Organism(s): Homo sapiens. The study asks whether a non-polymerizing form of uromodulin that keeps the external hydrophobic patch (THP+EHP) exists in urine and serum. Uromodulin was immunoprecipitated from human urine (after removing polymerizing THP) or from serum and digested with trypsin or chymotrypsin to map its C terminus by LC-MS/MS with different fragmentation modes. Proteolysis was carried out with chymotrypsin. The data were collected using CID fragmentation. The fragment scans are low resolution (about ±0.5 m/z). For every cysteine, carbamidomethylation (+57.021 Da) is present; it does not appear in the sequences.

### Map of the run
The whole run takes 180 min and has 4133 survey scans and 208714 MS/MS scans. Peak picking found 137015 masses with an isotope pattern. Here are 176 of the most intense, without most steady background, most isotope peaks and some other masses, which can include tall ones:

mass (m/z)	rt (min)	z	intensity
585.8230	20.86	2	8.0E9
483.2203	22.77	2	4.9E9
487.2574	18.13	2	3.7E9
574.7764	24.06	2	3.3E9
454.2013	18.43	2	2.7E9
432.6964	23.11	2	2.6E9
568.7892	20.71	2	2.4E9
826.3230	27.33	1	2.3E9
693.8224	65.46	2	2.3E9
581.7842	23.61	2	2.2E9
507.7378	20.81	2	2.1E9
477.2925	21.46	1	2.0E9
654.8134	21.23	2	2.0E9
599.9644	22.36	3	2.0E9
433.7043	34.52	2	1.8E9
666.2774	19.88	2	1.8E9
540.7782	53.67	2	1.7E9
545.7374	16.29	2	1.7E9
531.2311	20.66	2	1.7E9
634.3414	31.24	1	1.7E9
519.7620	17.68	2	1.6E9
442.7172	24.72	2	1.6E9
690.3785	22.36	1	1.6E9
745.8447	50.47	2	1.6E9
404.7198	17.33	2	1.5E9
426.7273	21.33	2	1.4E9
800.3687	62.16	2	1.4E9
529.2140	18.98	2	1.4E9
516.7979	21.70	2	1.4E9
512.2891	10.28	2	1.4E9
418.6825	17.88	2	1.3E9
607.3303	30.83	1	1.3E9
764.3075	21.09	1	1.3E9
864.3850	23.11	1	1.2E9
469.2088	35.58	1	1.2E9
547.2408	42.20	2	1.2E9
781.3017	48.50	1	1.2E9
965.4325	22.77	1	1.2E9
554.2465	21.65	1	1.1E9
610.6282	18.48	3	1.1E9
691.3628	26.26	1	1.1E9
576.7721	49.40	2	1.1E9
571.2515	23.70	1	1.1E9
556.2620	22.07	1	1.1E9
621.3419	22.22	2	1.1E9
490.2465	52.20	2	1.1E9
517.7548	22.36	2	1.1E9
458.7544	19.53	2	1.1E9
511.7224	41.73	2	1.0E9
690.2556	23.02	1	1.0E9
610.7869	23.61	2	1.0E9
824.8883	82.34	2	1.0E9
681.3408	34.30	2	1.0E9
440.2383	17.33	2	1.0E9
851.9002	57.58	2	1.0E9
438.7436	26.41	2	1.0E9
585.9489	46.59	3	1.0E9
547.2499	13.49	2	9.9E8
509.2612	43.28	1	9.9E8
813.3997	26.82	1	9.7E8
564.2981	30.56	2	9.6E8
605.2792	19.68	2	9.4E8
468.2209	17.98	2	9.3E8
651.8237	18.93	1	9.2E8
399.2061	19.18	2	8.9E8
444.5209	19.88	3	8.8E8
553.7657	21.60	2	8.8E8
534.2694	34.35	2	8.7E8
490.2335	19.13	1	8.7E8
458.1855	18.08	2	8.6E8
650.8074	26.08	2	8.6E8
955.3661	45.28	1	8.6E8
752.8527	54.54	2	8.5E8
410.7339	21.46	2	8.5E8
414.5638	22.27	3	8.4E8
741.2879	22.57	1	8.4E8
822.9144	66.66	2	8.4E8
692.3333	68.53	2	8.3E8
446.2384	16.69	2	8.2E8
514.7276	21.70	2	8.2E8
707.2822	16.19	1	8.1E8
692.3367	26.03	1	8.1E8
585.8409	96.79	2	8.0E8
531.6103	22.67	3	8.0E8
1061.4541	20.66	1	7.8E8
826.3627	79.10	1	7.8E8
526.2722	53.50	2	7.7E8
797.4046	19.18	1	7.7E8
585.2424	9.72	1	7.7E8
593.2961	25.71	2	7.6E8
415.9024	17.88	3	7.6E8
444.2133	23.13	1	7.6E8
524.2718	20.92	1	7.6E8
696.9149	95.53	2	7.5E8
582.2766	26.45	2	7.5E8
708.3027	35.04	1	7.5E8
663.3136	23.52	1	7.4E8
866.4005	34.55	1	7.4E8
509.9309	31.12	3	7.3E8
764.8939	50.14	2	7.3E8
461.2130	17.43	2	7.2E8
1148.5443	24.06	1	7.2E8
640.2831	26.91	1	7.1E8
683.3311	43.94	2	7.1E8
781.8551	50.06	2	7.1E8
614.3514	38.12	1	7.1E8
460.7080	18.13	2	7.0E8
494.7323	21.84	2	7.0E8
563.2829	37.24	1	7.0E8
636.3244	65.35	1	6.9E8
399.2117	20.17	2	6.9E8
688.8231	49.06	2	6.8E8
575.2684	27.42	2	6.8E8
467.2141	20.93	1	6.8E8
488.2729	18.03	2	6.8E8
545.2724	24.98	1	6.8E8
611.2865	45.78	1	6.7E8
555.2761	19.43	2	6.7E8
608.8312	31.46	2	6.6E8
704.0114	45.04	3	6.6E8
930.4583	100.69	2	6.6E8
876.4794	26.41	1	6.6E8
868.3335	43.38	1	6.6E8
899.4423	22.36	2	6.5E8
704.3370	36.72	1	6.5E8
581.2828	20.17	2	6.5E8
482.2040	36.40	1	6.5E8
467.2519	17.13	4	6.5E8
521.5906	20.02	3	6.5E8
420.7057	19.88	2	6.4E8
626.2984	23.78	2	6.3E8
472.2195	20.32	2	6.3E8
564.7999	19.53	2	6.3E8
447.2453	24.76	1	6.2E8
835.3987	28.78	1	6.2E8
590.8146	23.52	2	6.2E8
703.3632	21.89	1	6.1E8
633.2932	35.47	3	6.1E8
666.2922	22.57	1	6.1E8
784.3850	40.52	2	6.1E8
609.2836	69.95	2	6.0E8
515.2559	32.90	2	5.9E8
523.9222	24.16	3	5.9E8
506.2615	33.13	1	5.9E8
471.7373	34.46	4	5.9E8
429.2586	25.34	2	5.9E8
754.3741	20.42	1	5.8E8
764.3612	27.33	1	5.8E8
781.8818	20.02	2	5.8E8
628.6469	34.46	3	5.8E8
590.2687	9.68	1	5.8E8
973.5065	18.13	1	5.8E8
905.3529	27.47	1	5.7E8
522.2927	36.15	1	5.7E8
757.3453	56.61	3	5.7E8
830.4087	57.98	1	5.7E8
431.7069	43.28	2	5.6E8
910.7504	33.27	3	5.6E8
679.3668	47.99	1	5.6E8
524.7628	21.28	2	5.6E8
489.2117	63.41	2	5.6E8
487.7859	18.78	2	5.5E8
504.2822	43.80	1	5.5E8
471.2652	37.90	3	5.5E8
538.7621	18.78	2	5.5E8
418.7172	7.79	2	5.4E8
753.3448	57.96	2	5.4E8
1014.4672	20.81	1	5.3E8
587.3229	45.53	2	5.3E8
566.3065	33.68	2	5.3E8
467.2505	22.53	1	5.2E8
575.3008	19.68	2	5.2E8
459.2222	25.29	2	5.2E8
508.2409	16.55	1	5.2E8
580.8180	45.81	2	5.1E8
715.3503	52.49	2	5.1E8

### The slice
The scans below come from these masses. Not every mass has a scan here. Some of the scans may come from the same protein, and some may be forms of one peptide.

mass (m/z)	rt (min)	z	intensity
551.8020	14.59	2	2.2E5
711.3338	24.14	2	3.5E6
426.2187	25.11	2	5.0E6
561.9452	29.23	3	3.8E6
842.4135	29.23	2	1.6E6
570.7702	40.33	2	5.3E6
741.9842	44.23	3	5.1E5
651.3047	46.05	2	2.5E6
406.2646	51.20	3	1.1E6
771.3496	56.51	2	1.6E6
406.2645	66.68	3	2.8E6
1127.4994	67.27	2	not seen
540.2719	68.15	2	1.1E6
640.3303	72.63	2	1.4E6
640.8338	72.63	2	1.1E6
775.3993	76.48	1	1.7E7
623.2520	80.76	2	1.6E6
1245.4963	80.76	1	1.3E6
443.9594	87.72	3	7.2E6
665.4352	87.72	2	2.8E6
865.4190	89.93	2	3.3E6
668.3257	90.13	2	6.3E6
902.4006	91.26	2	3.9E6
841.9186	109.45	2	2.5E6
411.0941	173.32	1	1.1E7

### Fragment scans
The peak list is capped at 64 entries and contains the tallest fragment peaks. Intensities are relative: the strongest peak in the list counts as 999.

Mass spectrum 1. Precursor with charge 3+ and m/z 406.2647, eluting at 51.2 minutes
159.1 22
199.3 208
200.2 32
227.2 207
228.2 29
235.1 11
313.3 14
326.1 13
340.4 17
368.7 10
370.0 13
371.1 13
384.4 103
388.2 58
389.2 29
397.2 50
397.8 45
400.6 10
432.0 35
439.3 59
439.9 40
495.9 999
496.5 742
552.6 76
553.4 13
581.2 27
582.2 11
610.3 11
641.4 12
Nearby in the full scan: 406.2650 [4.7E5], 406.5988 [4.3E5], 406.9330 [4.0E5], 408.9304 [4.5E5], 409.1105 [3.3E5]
Peak labels:
| m/z | ion |
|---|---|
| 496.5 | y4 |
| 439.3 | y8²⁺ |
| 495.9 | y9²⁺ |
| 552.6 | y10²⁺ |
| 227.2 | b2 |
| 199.3 | a2 |
Likeliest peptide: IIIAPVNKVIH
Chance of being right: 99%
Other candidates: none close

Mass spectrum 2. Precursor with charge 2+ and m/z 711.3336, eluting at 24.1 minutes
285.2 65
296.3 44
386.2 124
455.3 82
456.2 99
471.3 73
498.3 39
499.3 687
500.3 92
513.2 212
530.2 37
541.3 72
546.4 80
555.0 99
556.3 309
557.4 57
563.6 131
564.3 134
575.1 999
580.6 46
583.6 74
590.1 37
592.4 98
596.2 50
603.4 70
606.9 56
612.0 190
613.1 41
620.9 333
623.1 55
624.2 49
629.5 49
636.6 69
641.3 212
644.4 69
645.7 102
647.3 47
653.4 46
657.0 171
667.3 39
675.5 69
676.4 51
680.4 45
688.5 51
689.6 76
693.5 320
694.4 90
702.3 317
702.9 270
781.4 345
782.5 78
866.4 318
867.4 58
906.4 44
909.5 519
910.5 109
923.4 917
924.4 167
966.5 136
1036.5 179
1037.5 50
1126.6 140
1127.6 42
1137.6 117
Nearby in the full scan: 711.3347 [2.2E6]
Peak labels:
| m/z | ion |
|---|---|
| 296.3 | y3 |
| 456.2 | y4 |
| 513.2 | y5 |
| 641.3 | y6 |
| 866.4 | y8 |
| 923.4 | y9 |
| 1036.5 | y10 |
| 1137.6 | y11 |
| 285.2 | b2 |
| 386.2 | b3 |
| 499.3 | b4 |
| 556.3 | b5 |
| 653.4 | b6 |
| 781.4 | b7 |
| 909.5 | b8 |
| 455.3 | b8²⁺ |
| 966.5 | b9 |
| 1126.6 | b10 |
| 592.4 | b11²⁺ |
| 620.9 | b12²⁺ |
| 906.4 | y9-NH3 |
| 471.3 | a4 |
| 702.3 | precursor-H2O²⁺ |
| 500.3 | b4 isotope |
| 557.4 | b5 isotope |
| 782.5 | b7 isotope |
| 867.4 | y8 isotope |
| 910.5 | b8 isotope |
| 924.4 | y9 isotope |
| 1037.5 | y10 isotope |
| 1127.6 | b10 isotope |
Likeliest peptide: RQTLGPQQGCGGY
Chance of being right: 99%
Other candidates: none close

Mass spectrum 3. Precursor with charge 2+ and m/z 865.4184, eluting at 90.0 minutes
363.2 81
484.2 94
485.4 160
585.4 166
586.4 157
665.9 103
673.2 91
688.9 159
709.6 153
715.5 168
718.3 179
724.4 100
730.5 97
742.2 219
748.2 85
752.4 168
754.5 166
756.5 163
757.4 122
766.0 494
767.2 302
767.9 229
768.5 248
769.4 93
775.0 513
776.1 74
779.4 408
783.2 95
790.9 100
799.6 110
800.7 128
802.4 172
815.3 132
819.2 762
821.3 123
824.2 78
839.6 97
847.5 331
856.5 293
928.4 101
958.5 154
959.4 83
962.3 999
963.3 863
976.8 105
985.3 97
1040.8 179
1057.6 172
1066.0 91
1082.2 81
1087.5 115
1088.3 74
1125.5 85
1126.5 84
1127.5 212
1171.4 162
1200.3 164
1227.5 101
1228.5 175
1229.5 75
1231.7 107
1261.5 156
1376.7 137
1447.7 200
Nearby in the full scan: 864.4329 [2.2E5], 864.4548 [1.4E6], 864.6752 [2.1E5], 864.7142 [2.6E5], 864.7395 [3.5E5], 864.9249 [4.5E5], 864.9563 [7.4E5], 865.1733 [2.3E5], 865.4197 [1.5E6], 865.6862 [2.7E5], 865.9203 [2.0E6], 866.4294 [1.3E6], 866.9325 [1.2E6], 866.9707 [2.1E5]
Peak labels:
| m/z | ion |
|---|---|
| 673.2 | y6 |
| 802.4 | y7 |
| 958.5 | y8 |
| 1087.5 | y9 |
| 1200.3 | y10 |
| 928.4 | b8 |
| 1057.6 | b9 |
| 1261.5 | b11 |
| 1376.7 | b12 |
| 1447.7 | b13 |
| 775.0 | b14²⁺ |
| 754.5 | b7-H2O |
| 856.5 | precursor-H2O²⁺ |
| 959.4 | y8 isotope |
| 1088.3 | y9 isotope |
Likeliest peptide: ISDLTLEREGFN[Deamidated]ATY
Chance of being right: 99%
Other candidates: none close

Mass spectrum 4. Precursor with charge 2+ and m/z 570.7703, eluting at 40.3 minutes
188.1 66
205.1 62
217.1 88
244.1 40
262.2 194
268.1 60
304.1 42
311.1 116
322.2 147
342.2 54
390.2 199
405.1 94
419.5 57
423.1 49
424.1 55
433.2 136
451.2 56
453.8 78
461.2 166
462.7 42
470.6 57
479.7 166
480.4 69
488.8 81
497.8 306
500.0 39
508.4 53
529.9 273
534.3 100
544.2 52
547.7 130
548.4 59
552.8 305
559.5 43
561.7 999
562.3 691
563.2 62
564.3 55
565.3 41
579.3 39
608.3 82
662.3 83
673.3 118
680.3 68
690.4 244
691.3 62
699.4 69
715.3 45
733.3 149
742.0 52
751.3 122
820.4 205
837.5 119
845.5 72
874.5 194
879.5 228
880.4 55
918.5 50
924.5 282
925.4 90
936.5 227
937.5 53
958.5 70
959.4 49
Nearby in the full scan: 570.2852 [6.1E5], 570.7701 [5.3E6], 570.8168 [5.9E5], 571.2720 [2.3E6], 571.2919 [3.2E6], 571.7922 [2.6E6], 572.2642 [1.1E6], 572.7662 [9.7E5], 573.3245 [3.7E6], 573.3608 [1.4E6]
Peak labels:
| m/z | ion |
|---|---|
| 205.1 | y1 |
| 262.2 | y2 |
| 390.2 | y3 |
| 461.2 | y4 |
| 562.3 | y5 |
| 690.4 | y6 |
| 837.5 | y7 |
| 924.5 | y8 |
| 462.7 | y8²⁺ |
| 217.1 | b2 |
| 304.1 | b3 |
| 451.2 | b4 |
| 579.3 | b5 |
| 680.3 | b6 |
| 751.3 | b7 |
| 879.5 | b8 |
| 936.5 | b9 |
| 188.1 | y1-NH3 |
| 244.1 | y2-H2O |
| 544.2 | y5-H2O |
| 673.3 | y6-NH3 |
| 820.4 | y7-NH3 |
| 433.2 | b4-H2O |
| 662.3 | b6-H2O |
| 733.3 | b7-H2O |
| 918.5 | b9-H2O |
| 561.7 | precursor-H2O²⁺ |
| 563.2 | y5 isotope |
| 691.3 | y6 isotope |
| 880.4 | b8 isotope |
| 925.4 | y8 isotope |
| 937.5 | b9 isotope |
Likeliest peptide: TDSFQTAKGW
Chance of being right: 99%
Other candidates: none close

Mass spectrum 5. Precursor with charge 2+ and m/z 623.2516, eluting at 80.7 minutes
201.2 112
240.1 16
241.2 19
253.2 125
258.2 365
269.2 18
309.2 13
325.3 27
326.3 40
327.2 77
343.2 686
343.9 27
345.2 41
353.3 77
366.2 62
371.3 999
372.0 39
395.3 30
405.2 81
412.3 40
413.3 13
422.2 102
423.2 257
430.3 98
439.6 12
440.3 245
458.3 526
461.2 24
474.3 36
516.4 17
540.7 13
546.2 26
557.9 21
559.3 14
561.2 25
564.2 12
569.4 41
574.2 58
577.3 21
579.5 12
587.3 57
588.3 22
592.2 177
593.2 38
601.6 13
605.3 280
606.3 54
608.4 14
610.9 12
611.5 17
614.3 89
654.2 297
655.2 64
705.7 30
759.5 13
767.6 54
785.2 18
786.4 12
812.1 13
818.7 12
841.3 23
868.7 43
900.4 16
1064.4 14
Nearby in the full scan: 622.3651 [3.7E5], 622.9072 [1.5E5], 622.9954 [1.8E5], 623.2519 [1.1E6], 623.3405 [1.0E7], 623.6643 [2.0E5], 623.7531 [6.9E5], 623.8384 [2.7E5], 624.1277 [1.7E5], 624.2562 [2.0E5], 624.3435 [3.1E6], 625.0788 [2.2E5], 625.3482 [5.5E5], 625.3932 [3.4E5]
Peak labels:
| m/z | ion |
|---|---|
| 654.2 | y6 |
| 461.2 | b4 |
| 592.2 | b5 |
| 574.2 | b5-H2O |
| 614.3 | precursor-H2O²⁺ |
| 593.2 | b5 isotope |
| 655.2 | y6 isotope |
Likeliest peptide: TIMDMPCGGTY
Chance of being right: 85%
Other candidates: none close

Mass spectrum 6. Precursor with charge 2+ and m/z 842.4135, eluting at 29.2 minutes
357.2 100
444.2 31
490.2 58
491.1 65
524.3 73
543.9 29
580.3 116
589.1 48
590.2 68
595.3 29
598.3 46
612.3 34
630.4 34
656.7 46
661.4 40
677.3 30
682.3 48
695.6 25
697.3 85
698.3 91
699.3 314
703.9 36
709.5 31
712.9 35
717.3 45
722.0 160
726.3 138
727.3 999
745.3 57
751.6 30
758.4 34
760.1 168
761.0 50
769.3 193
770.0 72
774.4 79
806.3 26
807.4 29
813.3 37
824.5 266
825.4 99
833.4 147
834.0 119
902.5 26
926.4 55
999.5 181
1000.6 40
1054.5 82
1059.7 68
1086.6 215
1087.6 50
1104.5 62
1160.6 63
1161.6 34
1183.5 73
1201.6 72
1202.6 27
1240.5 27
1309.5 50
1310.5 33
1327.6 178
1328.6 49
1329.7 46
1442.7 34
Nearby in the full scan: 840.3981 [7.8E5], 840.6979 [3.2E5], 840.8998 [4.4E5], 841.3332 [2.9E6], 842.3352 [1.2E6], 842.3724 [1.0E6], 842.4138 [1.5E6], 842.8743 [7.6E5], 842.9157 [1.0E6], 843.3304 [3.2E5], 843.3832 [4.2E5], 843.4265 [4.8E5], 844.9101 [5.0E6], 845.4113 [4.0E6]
Peak labels:
| m/z | ion |
|---|---|
| 717.3 | y6 |
| 774.4 | y7 |
| 902.5 | y8 |
| 999.5 | y9 |
| 1086.6 | y10 |
| 1201.6 | y11 |
| 1442.7 | y13 |
| 722.0 | y13²⁺ |
| 598.3 | b5 |
| 1104.5 | b10 |
| 1161.6 | b11 |
| 760.1 | b14²⁺ |
| 699.3 | y6-H2O |
| 1183.5 | y11-H2O |
| 580.3 | y5 or b5-H2O |
| 833.4 | precursor-H2O²⁺ |
| 1000.6 | y9 isotope |
| 1202.6 | y11 isotope |
Likeliest peptide: LQLQDSPQGHGNSRF
Chance of being right: 99%
Other candidates: none close

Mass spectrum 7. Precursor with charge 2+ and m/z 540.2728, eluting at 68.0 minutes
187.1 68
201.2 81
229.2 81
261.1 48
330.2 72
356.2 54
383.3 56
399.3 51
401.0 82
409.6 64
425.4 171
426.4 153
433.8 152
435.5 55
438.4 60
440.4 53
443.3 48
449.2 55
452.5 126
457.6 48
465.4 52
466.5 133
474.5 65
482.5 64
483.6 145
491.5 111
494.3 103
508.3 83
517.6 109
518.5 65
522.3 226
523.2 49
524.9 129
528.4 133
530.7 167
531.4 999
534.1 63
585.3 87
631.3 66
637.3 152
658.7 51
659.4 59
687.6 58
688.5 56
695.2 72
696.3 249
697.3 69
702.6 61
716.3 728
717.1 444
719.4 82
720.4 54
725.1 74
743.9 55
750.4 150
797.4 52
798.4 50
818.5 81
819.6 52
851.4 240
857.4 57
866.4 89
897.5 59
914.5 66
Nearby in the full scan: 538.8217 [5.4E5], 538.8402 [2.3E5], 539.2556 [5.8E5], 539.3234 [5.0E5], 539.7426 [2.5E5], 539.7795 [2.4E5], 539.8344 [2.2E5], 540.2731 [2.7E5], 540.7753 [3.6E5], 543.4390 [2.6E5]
Peak labels:
| m/z | ion |
|---|---|
| 508.3 | y4 |
| 637.3 | y5 |
| 750.4 | y6 |
| 851.4 | y7 |
| 229.2 | b2 |
| 330.2 | b3 |
| 443.3 | b4 |
| 857.4 | b7 |
| 914.5 | b8 |
| 897.5 | b8-NH3 |
| 201.2 | a2 |
| 531.4 | precursor-H2O²⁺ |
Likeliest peptide: DLTLEREGF
Chance of being right: 99%
Other candidates: none close

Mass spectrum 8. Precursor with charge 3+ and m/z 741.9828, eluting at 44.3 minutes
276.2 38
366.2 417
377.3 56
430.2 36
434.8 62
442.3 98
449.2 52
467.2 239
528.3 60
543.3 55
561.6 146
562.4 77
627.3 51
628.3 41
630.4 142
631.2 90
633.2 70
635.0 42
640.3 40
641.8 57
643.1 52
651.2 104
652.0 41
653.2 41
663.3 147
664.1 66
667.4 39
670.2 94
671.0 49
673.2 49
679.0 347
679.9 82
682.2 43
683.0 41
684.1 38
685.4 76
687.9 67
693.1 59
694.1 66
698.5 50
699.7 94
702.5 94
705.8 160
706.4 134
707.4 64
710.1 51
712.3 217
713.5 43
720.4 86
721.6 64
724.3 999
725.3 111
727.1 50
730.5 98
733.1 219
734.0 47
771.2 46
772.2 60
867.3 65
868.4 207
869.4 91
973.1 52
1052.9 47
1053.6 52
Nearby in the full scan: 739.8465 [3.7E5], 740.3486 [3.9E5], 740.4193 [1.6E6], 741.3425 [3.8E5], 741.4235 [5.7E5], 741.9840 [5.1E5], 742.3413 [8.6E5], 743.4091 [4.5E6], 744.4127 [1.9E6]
Peak labels:
| m/z | ion |
|---|---|
| 867.3 | y7 |
| 630.4 | y10²⁺ |
| 679.0 | y11²⁺ |
| 528.3 | b5 |
| 868.4 | b8 |
| 973.1 | b17²⁺ |
| 702.5 | b18³⁺ |
| 869.4 | b8 isotope |
Likeliest peptide: GNLRSPGWPDNYDNDKDCT
Chance of being right: 90%
Other candidates: none close

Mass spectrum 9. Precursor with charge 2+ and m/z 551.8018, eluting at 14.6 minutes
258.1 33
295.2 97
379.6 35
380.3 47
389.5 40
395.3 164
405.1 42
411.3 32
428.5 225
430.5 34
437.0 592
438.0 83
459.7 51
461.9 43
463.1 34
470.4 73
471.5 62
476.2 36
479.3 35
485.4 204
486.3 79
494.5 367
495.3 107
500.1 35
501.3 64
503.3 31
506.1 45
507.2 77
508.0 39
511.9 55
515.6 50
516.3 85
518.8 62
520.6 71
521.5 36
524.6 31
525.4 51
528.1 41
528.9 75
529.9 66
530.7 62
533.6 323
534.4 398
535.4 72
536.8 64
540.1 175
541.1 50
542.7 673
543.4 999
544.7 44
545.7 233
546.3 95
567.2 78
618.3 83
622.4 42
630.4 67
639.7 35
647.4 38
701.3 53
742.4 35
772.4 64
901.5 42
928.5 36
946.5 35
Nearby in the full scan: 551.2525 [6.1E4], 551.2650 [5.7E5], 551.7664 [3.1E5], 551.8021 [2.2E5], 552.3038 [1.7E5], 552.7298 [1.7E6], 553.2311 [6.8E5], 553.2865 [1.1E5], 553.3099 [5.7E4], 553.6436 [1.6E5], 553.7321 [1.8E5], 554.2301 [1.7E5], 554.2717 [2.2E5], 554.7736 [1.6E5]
Peak labels:
| m/z | ion |
|---|---|
| 647.4 | y5 |
| 395.3 | y7²⁺ |
| 516.3 | y9²⁺ |
| 928.5 | b9 |
| 630.4 | y5-NH3 |
| 701.3 | y6-NH3 |
| 901.5 | y8-NH3 |
| 525.4 | b6-H2O |
| 542.7 | precursor-H2O²⁺ |
Likeliest peptide: ALEAASTRQR
Chance of being right: 99%
Other candidates: none close

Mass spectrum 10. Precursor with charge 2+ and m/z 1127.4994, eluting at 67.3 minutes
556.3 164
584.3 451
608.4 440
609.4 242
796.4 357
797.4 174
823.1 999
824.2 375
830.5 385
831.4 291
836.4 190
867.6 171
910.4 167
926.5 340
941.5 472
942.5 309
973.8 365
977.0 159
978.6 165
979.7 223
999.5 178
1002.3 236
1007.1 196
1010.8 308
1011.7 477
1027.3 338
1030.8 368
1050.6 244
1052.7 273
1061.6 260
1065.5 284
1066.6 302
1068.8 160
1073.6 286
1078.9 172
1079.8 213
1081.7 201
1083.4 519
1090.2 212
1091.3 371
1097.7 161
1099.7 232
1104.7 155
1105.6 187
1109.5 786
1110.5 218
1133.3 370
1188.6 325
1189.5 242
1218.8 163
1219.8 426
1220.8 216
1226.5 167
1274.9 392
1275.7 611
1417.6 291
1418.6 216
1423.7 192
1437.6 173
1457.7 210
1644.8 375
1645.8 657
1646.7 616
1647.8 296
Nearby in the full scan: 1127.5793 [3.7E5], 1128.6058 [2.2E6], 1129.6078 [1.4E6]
Peak labels:
| m/z | ion |
|---|---|
| 836.4 | y7 |
| 1065.5 | y9 |
| 1457.7 | y12 |
| 584.3 | b5 |
| 796.4 | b7 |
| 910.4 | b8 |
| 1073.6 | b9 |
| 1188.6 | b10 |
| 1417.6 | b12 |
| 1061.6 | b18²⁺ |
| 556.3 | a5 |
| 797.4 | b7 isotope |
| 1189.5 | b10 isotope |
| 1418.6 | b12 isotope |
Likeliest peptide: RSPGWPDNYDNDKDCTVTL picked at isotope +1
Chance of being right: 99%
Other candidates: none close

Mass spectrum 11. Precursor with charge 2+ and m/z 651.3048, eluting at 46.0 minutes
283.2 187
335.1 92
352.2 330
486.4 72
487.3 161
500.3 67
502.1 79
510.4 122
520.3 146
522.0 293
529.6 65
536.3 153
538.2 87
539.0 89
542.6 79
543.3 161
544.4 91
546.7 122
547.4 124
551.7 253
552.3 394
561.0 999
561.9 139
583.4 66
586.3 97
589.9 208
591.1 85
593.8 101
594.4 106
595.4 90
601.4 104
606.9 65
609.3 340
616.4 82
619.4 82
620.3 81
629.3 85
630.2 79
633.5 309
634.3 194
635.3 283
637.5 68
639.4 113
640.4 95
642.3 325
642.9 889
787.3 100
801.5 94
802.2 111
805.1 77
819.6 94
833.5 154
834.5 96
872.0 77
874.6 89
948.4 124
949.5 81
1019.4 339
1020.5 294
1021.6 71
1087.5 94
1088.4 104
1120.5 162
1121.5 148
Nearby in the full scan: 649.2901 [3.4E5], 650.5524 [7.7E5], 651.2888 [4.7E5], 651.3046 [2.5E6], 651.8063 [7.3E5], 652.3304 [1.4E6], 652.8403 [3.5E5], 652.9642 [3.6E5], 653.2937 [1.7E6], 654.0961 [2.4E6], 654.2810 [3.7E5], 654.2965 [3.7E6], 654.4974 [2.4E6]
Compared with scan 3, this peptide measures about 428.23 Da lighter. Shared peaks include that scan's y7 and y9. Shifted by that mass: scan 3's b8 to 500.3 (b4 here), b9 to 629.3 (b5 here), b11 to 833.5 (b7 here), b12 to 948.4 (b8 here), b13 to 1019.4 (b9 here).
Peak labels:
| m/z | ion |
|---|---|
| 283.2 | y2 |
| 616.4 | y5 |
| 802.2 | y7 |
| 1087.5 | y9 |
| 500.3 | b4 |
| 629.3 | b5 |
| 833.5 | b7 |
| 948.4 | b8 |
| 1019.4 | b9 |
| 1120.5 | b10 |
| 561.0 | b10²⁺ |
| 642.3 | precursor-H2O²⁺ |
| 834.5 | b7 isotope |
| 949.5 | b8 isotope |
Likeliest peptide: TLEREGFN[Deamidated]ATY
Chance of being right: 95%
Other candidates: none close

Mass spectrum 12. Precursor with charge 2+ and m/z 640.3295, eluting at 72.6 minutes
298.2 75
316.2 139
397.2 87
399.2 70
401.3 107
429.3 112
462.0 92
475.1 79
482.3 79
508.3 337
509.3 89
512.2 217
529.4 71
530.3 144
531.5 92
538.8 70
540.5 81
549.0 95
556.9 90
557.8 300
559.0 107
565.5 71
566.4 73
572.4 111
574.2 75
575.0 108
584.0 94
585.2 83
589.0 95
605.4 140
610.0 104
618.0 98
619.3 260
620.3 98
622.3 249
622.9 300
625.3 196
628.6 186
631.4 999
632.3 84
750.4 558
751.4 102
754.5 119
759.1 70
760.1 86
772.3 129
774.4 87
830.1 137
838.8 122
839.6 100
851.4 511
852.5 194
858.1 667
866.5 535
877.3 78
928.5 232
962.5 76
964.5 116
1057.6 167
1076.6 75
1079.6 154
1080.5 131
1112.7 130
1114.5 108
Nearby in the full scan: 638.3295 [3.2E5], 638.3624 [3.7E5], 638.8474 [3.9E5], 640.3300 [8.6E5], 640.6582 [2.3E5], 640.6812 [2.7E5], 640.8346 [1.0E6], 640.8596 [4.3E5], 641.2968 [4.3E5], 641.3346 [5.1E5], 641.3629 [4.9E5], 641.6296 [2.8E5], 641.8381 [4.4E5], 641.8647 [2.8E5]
Against scan 7, this peptide measures about 200.11 Da heavier. Recurring here: that scan's y4, y6 and y7. Shifted by that mass: scan 7's b2 to 429.3 (b4 here), b3 to 530.3 (b5 here), b7 to 1057.6 (b9 here), b8 to 1114.5 (b10 here).
Peak labels:
| m/z | ion |
|---|---|
| 508.3 | y4 |
| 750.4 | y6 |
| 851.4 | y7 |
| 964.5 | y8 |
| 1079.6 | y9 |
| 540.5 | y9²⁺ |
| 584.0 | y10²⁺ |
| 316.2 | b3 |
| 429.3 | b4 |
| 530.3 | b5 |
| 772.3 | b7 |
| 928.5 | b8 |
| 1057.6 | b9 |
| 529.4 | b9²⁺ |
| 1114.5 | b10 |
| 557.8 | b10²⁺ |
| 619.3 | y5-H2O |
| 298.2 | b3-H2O |
| 512.2 | b5-H2O |
| 625.3 | b6-H2O |
| 754.5 | b7-H2O |
| 401.3 | a4 |
| 631.4 | precursor-H2O²⁺ |
| 509.3 | y4 isotope |
| 751.4 | y6 isotope |
| 852.5 | y7 isotope |
| 1080.5 | y9 isotope |
Likeliest peptide: ISDLTLEREGF
Chance of being right: 99%
Other candidates: none close

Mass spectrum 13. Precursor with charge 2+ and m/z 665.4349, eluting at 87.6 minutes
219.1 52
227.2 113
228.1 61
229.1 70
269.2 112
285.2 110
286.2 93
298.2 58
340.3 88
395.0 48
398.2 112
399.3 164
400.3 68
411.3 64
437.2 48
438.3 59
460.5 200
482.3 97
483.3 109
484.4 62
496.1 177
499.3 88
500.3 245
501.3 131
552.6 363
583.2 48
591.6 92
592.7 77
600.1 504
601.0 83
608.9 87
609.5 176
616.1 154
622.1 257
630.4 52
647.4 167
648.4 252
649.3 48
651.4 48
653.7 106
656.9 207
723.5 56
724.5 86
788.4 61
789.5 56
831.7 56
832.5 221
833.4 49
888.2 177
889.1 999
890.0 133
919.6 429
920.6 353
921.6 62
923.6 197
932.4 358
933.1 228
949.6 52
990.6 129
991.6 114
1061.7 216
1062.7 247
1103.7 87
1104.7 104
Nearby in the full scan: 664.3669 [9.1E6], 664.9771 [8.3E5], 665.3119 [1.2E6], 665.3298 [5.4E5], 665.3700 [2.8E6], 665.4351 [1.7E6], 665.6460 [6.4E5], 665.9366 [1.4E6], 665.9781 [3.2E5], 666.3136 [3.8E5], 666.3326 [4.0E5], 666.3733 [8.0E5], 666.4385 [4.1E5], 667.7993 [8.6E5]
Against scan 1, this peptide measures about 113.08 Da heavier. Shared peaks include that scan's b2. Shifted by that mass, divided by the ion's charge: that scan's y4 to 609.5 (y5 here), y8²⁺ to 496.1 (y9²⁺ here), y9²⁺ to 552.6 (y10²⁺ here), y10²⁺ to 608.9 (y11²⁺ here).
Peak labels:
| m/z | ion |
|---|---|
| 269.2 | y2 |
| 609.5 | y5 |
| 723.5 | y6 |
| 919.6 | y8 |
| 460.5 | y8²⁺ |
| 990.6 | y9 |
| 496.1 | y9²⁺ |
| 1103.7 | y10 |
| 552.6 | y10²⁺ |
| 608.9 | y11²⁺ |
| 227.2 | b2 |
| 340.3 | b3 |
| 411.3 | b4 |
| 1061.7 | b10 |
| 600.1 | b11²⁺ |
| 831.7 | b8-H2O |
| 832.5 | b8-NH3 |
| 833.4 | b8-NH3 isotope |
Likeliest peptide: IIIAPVNKVIHL
Chance of being right: 99%
Other candidates: none close

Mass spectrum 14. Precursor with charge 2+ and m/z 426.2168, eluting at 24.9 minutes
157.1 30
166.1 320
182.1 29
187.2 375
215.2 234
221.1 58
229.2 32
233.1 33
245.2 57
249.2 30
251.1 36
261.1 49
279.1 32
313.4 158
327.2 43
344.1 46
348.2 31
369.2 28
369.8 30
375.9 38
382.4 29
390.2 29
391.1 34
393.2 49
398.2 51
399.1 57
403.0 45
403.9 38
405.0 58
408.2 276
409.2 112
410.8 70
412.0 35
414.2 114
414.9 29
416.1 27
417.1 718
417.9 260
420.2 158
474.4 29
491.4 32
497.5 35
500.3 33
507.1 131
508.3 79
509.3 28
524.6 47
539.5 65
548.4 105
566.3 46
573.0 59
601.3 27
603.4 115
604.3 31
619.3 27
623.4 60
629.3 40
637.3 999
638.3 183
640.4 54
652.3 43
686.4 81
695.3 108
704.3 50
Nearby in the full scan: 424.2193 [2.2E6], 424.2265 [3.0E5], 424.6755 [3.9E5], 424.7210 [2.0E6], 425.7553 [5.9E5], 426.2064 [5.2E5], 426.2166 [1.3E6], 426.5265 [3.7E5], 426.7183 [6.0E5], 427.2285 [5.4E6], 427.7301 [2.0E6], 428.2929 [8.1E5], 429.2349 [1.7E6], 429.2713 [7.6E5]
Against scan 7, the neutral mass is about 228.11 Da lighter. Recurring here: that scan's y5. Shifted by that mass: that scan's b4 to 215.2 (b2 here), b7 to 629.3 (b5 here), b8 to 686.4 (b6 here).
Peak labels:
| m/z | ion |
|---|---|
| 166.1 | y1 |
| 637.3 | y5 |
| 215.2 | b2 |
| 344.1 | b3 |
| 500.3 | b4 |
| 629.3 | b5 |
| 686.4 | b6 |
| 619.3 | y5-H2O |
| 187.2 | a2 |
| 417.1 | precursor-H2O²⁺ |
| 638.3 | y5 isotope |
Likeliest peptide: TLEREGF
Chance of being right: 99%
Other candidates: none close

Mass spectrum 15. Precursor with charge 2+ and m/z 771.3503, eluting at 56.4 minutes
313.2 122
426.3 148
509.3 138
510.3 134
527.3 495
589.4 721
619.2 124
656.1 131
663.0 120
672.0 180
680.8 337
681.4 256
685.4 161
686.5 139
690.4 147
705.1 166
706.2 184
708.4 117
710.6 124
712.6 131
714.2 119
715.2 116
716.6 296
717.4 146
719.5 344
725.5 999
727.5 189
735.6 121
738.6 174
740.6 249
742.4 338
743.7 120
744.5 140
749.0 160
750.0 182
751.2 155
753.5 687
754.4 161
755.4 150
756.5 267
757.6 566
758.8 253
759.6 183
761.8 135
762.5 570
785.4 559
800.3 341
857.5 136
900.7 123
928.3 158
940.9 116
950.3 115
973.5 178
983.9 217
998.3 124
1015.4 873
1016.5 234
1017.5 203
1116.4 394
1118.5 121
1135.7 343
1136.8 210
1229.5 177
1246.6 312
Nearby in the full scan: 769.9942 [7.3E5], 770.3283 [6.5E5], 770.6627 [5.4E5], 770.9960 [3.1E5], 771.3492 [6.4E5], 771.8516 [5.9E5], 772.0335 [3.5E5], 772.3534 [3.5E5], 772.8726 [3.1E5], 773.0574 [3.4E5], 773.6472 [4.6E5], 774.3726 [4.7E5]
Peak labels:
| m/z | ion |
|---|---|
| 685.4 | y5 |
| 800.3 | y6 |
| 928.3 | y7 |
| 1015.4 | y8 |
| 1116.4 | y9 |
| 1229.5 | y10 |
| 313.2 | b3 |
| 426.3 | b4 |
| 527.3 | b5 |
| 742.4 | b7 |
| 857.5 | b8 |
| 1118.5 | b10 |
| 1246.6 | b11 |
| 998.3 | y8-NH3 |
| 509.3 | b5-H2O |
| 762.5 | precursor-H2O²⁺ |
| 1016.5 | y8 isotope |
Likeliest peptide: ALQLTSQDCTQNY
Chance of being right: 99%
Other candidates: none close

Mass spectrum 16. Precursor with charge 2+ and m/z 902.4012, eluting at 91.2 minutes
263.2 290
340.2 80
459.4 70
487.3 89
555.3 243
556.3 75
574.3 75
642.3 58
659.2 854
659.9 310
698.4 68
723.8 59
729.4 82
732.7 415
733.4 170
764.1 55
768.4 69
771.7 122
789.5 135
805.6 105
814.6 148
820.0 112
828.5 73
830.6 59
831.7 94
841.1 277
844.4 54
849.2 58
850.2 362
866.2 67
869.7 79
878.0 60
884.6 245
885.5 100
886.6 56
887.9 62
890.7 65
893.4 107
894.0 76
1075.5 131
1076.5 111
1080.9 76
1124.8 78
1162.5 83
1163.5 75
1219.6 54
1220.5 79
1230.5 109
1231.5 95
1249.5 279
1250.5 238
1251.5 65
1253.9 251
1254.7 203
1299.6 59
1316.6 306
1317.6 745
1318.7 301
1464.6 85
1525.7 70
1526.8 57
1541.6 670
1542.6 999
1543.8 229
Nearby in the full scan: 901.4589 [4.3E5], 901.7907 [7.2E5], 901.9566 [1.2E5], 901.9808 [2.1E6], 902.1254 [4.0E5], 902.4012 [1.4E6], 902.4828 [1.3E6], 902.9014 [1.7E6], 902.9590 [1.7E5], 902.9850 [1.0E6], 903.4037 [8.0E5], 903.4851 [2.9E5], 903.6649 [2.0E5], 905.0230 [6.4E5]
Peak labels:
| m/z | ion |
|---|---|
| 263.2 | y2 |
| 574.3 | y5 |
| 1075.5 | y10 |
| 1162.5 | y11 |
| 1249.5 | y12 |
| 555.3 | b5 |
| 642.3 | b6 |
| 729.4 | b7 |
| 1230.5 | b12 |
| 1541.6 | b15 |
| 459.4 | y4-H2O |
| 1299.6 | a13 |
| 893.4 | precursor-H2O²⁺ |
| 1076.5 | y10 isotope |
| 1163.5 | y11 isotope |
| 1250.5 | y12 isotope |
Likeliest peptide: TPQN[Deamidated]ISSPN[Deamidated]SSDPDVPF
Chance of being right: 70%
Other candidates: TPQ[Deamidated]NISSPN[Deamidated]SSDPDVPF - 20%

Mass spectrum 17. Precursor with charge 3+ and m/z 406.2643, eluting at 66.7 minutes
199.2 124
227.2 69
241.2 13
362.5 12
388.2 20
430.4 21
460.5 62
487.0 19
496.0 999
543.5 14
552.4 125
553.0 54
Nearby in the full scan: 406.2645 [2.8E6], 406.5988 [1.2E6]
Relative to scan 13, the neutral mass is about 113.08 Da lighter. The peaks in common include that scan's b2, y8²⁺, y9²⁺ and y10²⁺.
Peak labels:
| m/z | ion |
|---|---|
| 460.5 | y8²⁺ |
| 496.0 | y9²⁺ |
| 552.4 | y10²⁺ |
| 227.2 | b2 |
| 199.2 | a2 |
Likeliest peptide: IIAPVNKVIHL
Chance of being right: 99%
Other candidates: none close

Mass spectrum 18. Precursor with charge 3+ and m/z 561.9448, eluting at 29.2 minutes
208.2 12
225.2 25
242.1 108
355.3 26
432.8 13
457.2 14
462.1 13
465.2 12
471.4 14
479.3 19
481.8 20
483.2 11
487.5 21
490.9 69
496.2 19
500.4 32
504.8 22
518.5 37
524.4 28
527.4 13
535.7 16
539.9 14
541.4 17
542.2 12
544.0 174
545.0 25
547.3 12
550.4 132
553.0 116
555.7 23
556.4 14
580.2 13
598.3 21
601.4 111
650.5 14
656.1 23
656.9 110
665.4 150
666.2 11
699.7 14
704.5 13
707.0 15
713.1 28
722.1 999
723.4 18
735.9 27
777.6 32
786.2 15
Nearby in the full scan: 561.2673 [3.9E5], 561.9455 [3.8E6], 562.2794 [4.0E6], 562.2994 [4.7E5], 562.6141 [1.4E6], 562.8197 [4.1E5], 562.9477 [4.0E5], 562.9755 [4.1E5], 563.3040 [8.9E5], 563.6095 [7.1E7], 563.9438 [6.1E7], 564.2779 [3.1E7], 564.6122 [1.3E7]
Peak labels:
| m/z | ion |
|---|---|
| 500.4 | y9²⁺ |
| 601.4 | y11²⁺ |
| 665.4 | y12²⁺ |
| 722.1 | y13²⁺ |
| 481.8 | y13³⁺ |
| 524.4 | y14³⁺ |
| 242.1 | b2 |
| 355.3 | b3 |
| 598.3 | b5 |
| 553.0 | b10²⁺ |
| 225.2 | b2-NH3 |
| 544.0 | y10²⁺ or b10-H2O²⁺ |
Likeliest peptide: LQLQDSPQGHGNSRF
Chance of being right: 99%
Other candidates: none close

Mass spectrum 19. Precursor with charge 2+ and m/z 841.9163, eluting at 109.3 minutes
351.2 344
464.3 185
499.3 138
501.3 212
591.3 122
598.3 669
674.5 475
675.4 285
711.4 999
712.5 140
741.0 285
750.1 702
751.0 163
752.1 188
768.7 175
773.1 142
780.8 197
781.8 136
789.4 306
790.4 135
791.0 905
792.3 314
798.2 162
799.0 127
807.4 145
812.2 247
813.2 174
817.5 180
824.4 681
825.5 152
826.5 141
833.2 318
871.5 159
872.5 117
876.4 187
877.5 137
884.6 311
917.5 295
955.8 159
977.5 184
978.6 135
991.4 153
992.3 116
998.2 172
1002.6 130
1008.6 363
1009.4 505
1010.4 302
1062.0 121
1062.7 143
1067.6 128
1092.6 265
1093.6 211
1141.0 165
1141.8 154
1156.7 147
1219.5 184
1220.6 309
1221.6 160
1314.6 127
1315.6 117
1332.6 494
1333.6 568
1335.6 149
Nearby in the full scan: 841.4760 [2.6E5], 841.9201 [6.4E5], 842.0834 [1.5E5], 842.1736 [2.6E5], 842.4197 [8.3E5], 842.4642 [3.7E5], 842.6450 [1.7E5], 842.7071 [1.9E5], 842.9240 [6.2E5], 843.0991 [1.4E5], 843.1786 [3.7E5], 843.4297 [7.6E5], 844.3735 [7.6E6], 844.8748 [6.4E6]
Peak labels:
| m/z | ion |
|---|---|
| 351.2 | y3 |
| 464.3 | y4 |
| 674.5 | y6 |
| 789.4 | y7 |
| 977.5 | y9 |
| 1092.6 | y10 |
| 1220.6 | y12 |
| 1335.6 | y13 |
| 750.1 | y14²⁺ |
| 591.3 | b6 |
| 807.4 | b8 |
| 1009.4 | b10 |
| 1219.5 | b12 |
| 1332.6 | b13 |
| 991.4 | b10-H2O |
| 1314.6 | b13-H2O |
| 876.4 | y8 or b9-H2O |
| 833.2 | precursor-H2O²⁺ |
| 790.4 | y7 isotope |
| 978.6 | y9 isotope |
| 992.3 | b10-H2O isotope |
| 1010.4 | b10 isotope |
| 1093.6 | y10 isotope |
| 1221.6 | y12 isotope |
| 1315.6 | b13-H2O isotope |
Likeliest peptide: AIYDGAN[Deamidated]TSDPLLGKF
Chance of being right: 95%
Other candidates: none close

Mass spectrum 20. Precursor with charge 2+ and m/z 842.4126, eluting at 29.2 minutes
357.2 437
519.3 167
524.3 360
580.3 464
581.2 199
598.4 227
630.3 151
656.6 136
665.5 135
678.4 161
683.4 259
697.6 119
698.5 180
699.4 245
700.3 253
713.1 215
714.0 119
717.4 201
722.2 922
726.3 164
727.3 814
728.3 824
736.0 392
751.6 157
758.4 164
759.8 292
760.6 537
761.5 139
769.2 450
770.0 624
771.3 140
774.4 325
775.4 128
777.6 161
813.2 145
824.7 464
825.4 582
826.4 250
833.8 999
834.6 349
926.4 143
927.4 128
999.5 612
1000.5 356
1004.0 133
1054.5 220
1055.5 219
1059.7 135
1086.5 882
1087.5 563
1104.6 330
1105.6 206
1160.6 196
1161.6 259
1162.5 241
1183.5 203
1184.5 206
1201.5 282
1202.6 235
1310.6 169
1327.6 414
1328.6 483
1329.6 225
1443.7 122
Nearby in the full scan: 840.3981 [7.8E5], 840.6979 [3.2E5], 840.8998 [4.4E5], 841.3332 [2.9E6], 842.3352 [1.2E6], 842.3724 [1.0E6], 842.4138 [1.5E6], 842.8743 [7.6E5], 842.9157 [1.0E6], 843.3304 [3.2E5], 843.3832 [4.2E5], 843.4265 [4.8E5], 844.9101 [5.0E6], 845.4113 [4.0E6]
The same precursor as scan 6 and at about the same time. Recurring here: scan 6's b10, b11, y6, y7, y9, y10, y11 and y13²⁺.
Peak labels:
| m/z | ion |
|---|---|
| 580.3 | y5 |
| 717.4 | y6 |
| 774.4 | y7 |
| 999.5 | y9 |
| 1086.5 | y10 |
| 1201.5 | y11 |
| 1329.6 | y12 |
| 665.5 | y12²⁺ |
| 722.2 | y13²⁺ |
| 598.4 | b5 |
| 1104.6 | b10 |
| 1161.6 | b11 |
| 699.4 | y6-H2O |
| 700.3 | y6-NH3 |
| 1183.5 | y11-H2O |
| 1184.5 | y11-NH3 |
| 833.8 | precursor-H2O²⁺ |
| 775.4 | y7 isotope |
| 1000.5 | y9 isotope |
| 1087.5 | y10 isotope |
| 1105.6 | b10 isotope |
| 1202.6 | y11 isotope |
Likeliest peptide: LQLQDSPQGHGNSRF
Chance of being right: 99%
Other candidates: none close

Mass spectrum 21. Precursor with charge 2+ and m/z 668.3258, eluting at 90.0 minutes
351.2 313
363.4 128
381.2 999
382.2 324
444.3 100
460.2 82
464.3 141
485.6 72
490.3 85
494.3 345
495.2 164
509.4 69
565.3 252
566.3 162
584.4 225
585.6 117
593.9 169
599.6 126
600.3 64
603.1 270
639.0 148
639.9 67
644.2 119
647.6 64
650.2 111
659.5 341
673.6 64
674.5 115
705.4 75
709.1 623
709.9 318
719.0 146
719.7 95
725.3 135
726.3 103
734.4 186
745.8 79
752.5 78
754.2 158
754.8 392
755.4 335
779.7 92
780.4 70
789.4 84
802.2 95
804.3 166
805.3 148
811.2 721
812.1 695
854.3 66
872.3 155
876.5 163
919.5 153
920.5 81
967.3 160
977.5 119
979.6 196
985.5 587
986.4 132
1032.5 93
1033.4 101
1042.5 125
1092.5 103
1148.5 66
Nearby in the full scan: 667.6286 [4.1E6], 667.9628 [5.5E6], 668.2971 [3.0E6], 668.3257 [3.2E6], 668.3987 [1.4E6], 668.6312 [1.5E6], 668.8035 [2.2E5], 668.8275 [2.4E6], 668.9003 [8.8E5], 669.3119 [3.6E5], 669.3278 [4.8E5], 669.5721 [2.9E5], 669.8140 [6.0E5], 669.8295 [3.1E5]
Against scan 19, the neutral mass is about 347.18 Da lighter. Recurring here: scan 19's y3, y4, y6, y7, y9 and y10. Moved by the same mass: scan 19's b8 to 460.2 (b5 here), b12 to 872.3 (b9 here), b13 to 985.5 (b10 here).
Peak labels:
| m/z | ion |
|---|---|
| 351.2 | y3 |
| 464.3 | y4 |
| 674.5 | y6 |
| 789.4 | y7 |
| 876.5 | y8 |
| 977.5 | y9 |
| 1092.5 | y10 |
| 460.2 | b5 |
| 872.3 | b9 |
| 985.5 | b10 |
| 1042.5 | b11 |
| 644.2 | b7-H2O |
| 854.3 | b9-H2O |
| 967.3 | b10-H2O |
| 659.5 | precursor-H2O²⁺ |
| 986.4 | b10 isotope |
Likeliest peptide: DGAN[Deamidated]TSDPLLGKF
Chance of being right: 98%
Other candidates: none close

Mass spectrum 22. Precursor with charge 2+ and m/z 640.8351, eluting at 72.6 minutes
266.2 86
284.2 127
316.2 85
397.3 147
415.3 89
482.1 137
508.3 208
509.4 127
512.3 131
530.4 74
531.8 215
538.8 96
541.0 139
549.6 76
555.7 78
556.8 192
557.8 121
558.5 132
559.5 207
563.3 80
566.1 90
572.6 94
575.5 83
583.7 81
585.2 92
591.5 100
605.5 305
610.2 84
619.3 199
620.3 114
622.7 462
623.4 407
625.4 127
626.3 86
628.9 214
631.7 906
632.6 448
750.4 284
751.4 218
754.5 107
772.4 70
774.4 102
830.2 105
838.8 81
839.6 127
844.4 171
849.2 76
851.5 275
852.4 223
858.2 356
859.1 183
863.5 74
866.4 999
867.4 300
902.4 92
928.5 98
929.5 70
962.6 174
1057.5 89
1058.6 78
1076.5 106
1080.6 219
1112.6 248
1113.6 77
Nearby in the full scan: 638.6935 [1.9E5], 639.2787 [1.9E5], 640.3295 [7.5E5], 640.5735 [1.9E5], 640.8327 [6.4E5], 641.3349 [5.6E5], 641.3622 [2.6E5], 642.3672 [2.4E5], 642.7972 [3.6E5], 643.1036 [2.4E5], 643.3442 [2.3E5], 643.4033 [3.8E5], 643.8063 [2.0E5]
Peak labels:
| m/z | ion |
|---|---|
| 508.3 | y4 |
| 750.4 | y6 |
| 851.5 | y7 |
| 316.2 | b3 |
| 530.4 | b5 |
| 772.4 | b7 |
| 928.5 | b8 |
| 1057.5 | b9 |
| 619.3 | y5-H2O |
| 512.3 | b5-H2O |
| 625.4 | b6-H2O |
| 754.5 | b7-H2O |
| 631.7 | precursor-H2O²⁺ |
| 929.5 | b8 isotope |
Likeliest peptide: ISDLTLEREGF picked at isotope +1
Chance of being right: 99%
Other candidates: none close

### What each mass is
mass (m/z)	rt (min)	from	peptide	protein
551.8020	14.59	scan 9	ALEAASTRQR	CUBN
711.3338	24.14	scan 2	RQTLGPQQGCGGY	CUBN
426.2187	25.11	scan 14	TLEREGF	CUBN
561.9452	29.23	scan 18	LQLQDSPQGHGNSRF	CUBN
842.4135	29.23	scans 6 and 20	LQLQDSPQGHGNSRF	CUBN
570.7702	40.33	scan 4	TDSFQTAKGW	CUBN
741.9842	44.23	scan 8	GNLRSPGWPDNYDNDKDCT	CUBN
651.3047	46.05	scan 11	TLEREGFN[Deamidated]ATY	CUBN
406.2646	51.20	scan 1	IIIAPVNKVIH	CUBN
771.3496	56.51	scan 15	ALQLTSQDCTQNY	CUBN
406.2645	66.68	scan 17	IIAPVNKVIHL	CUBN
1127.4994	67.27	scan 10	RSPGWPDNYDNDKDCTVTL picked at isotope +1	CUBN
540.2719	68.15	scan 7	DLTLEREGF	CUBN
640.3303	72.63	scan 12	ISDLTLEREGF	CUBN
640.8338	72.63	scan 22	ISDLTLEREGF picked at isotope +1	CUBN
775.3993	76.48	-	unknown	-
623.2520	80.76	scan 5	TIMDMPCGGTY	CUBN
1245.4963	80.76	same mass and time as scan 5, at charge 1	TIMDMPCGGTY	CUBN
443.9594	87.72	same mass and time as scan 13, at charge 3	IIIAPVNKVIHL	CUBN
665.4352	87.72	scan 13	IIIAPVNKVIHL	CUBN
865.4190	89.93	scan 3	ISDLTLEREGFN[Deamidated]ATY	CUBN
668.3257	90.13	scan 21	DGAN[Deamidated]TSDPLLGKF	CUBN
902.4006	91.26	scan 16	TPQN[Deamidated]ISSPN[Deamidated]SSDPDVPF (site uncertain)	CUBN
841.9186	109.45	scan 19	AIYDGAN[Deamidated]TSDPLLGKF	CUBN
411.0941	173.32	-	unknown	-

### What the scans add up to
- Scans 1, 2, 3, 4, 5, 6, 7, 8, 9, 10, 11, 12, 13, 14, 15, 16, 17, 18, 19, 20, 21 and 22: 19 peptides of Cubilin (CUBN, O60494). These scans cover residues 3097-3112, 3134-3143, 3148-3160, 3188-3199, 3205-3214, 3257-3282, 3287-3303, 3324-3351 and 3404-3425 of its 3623 residues.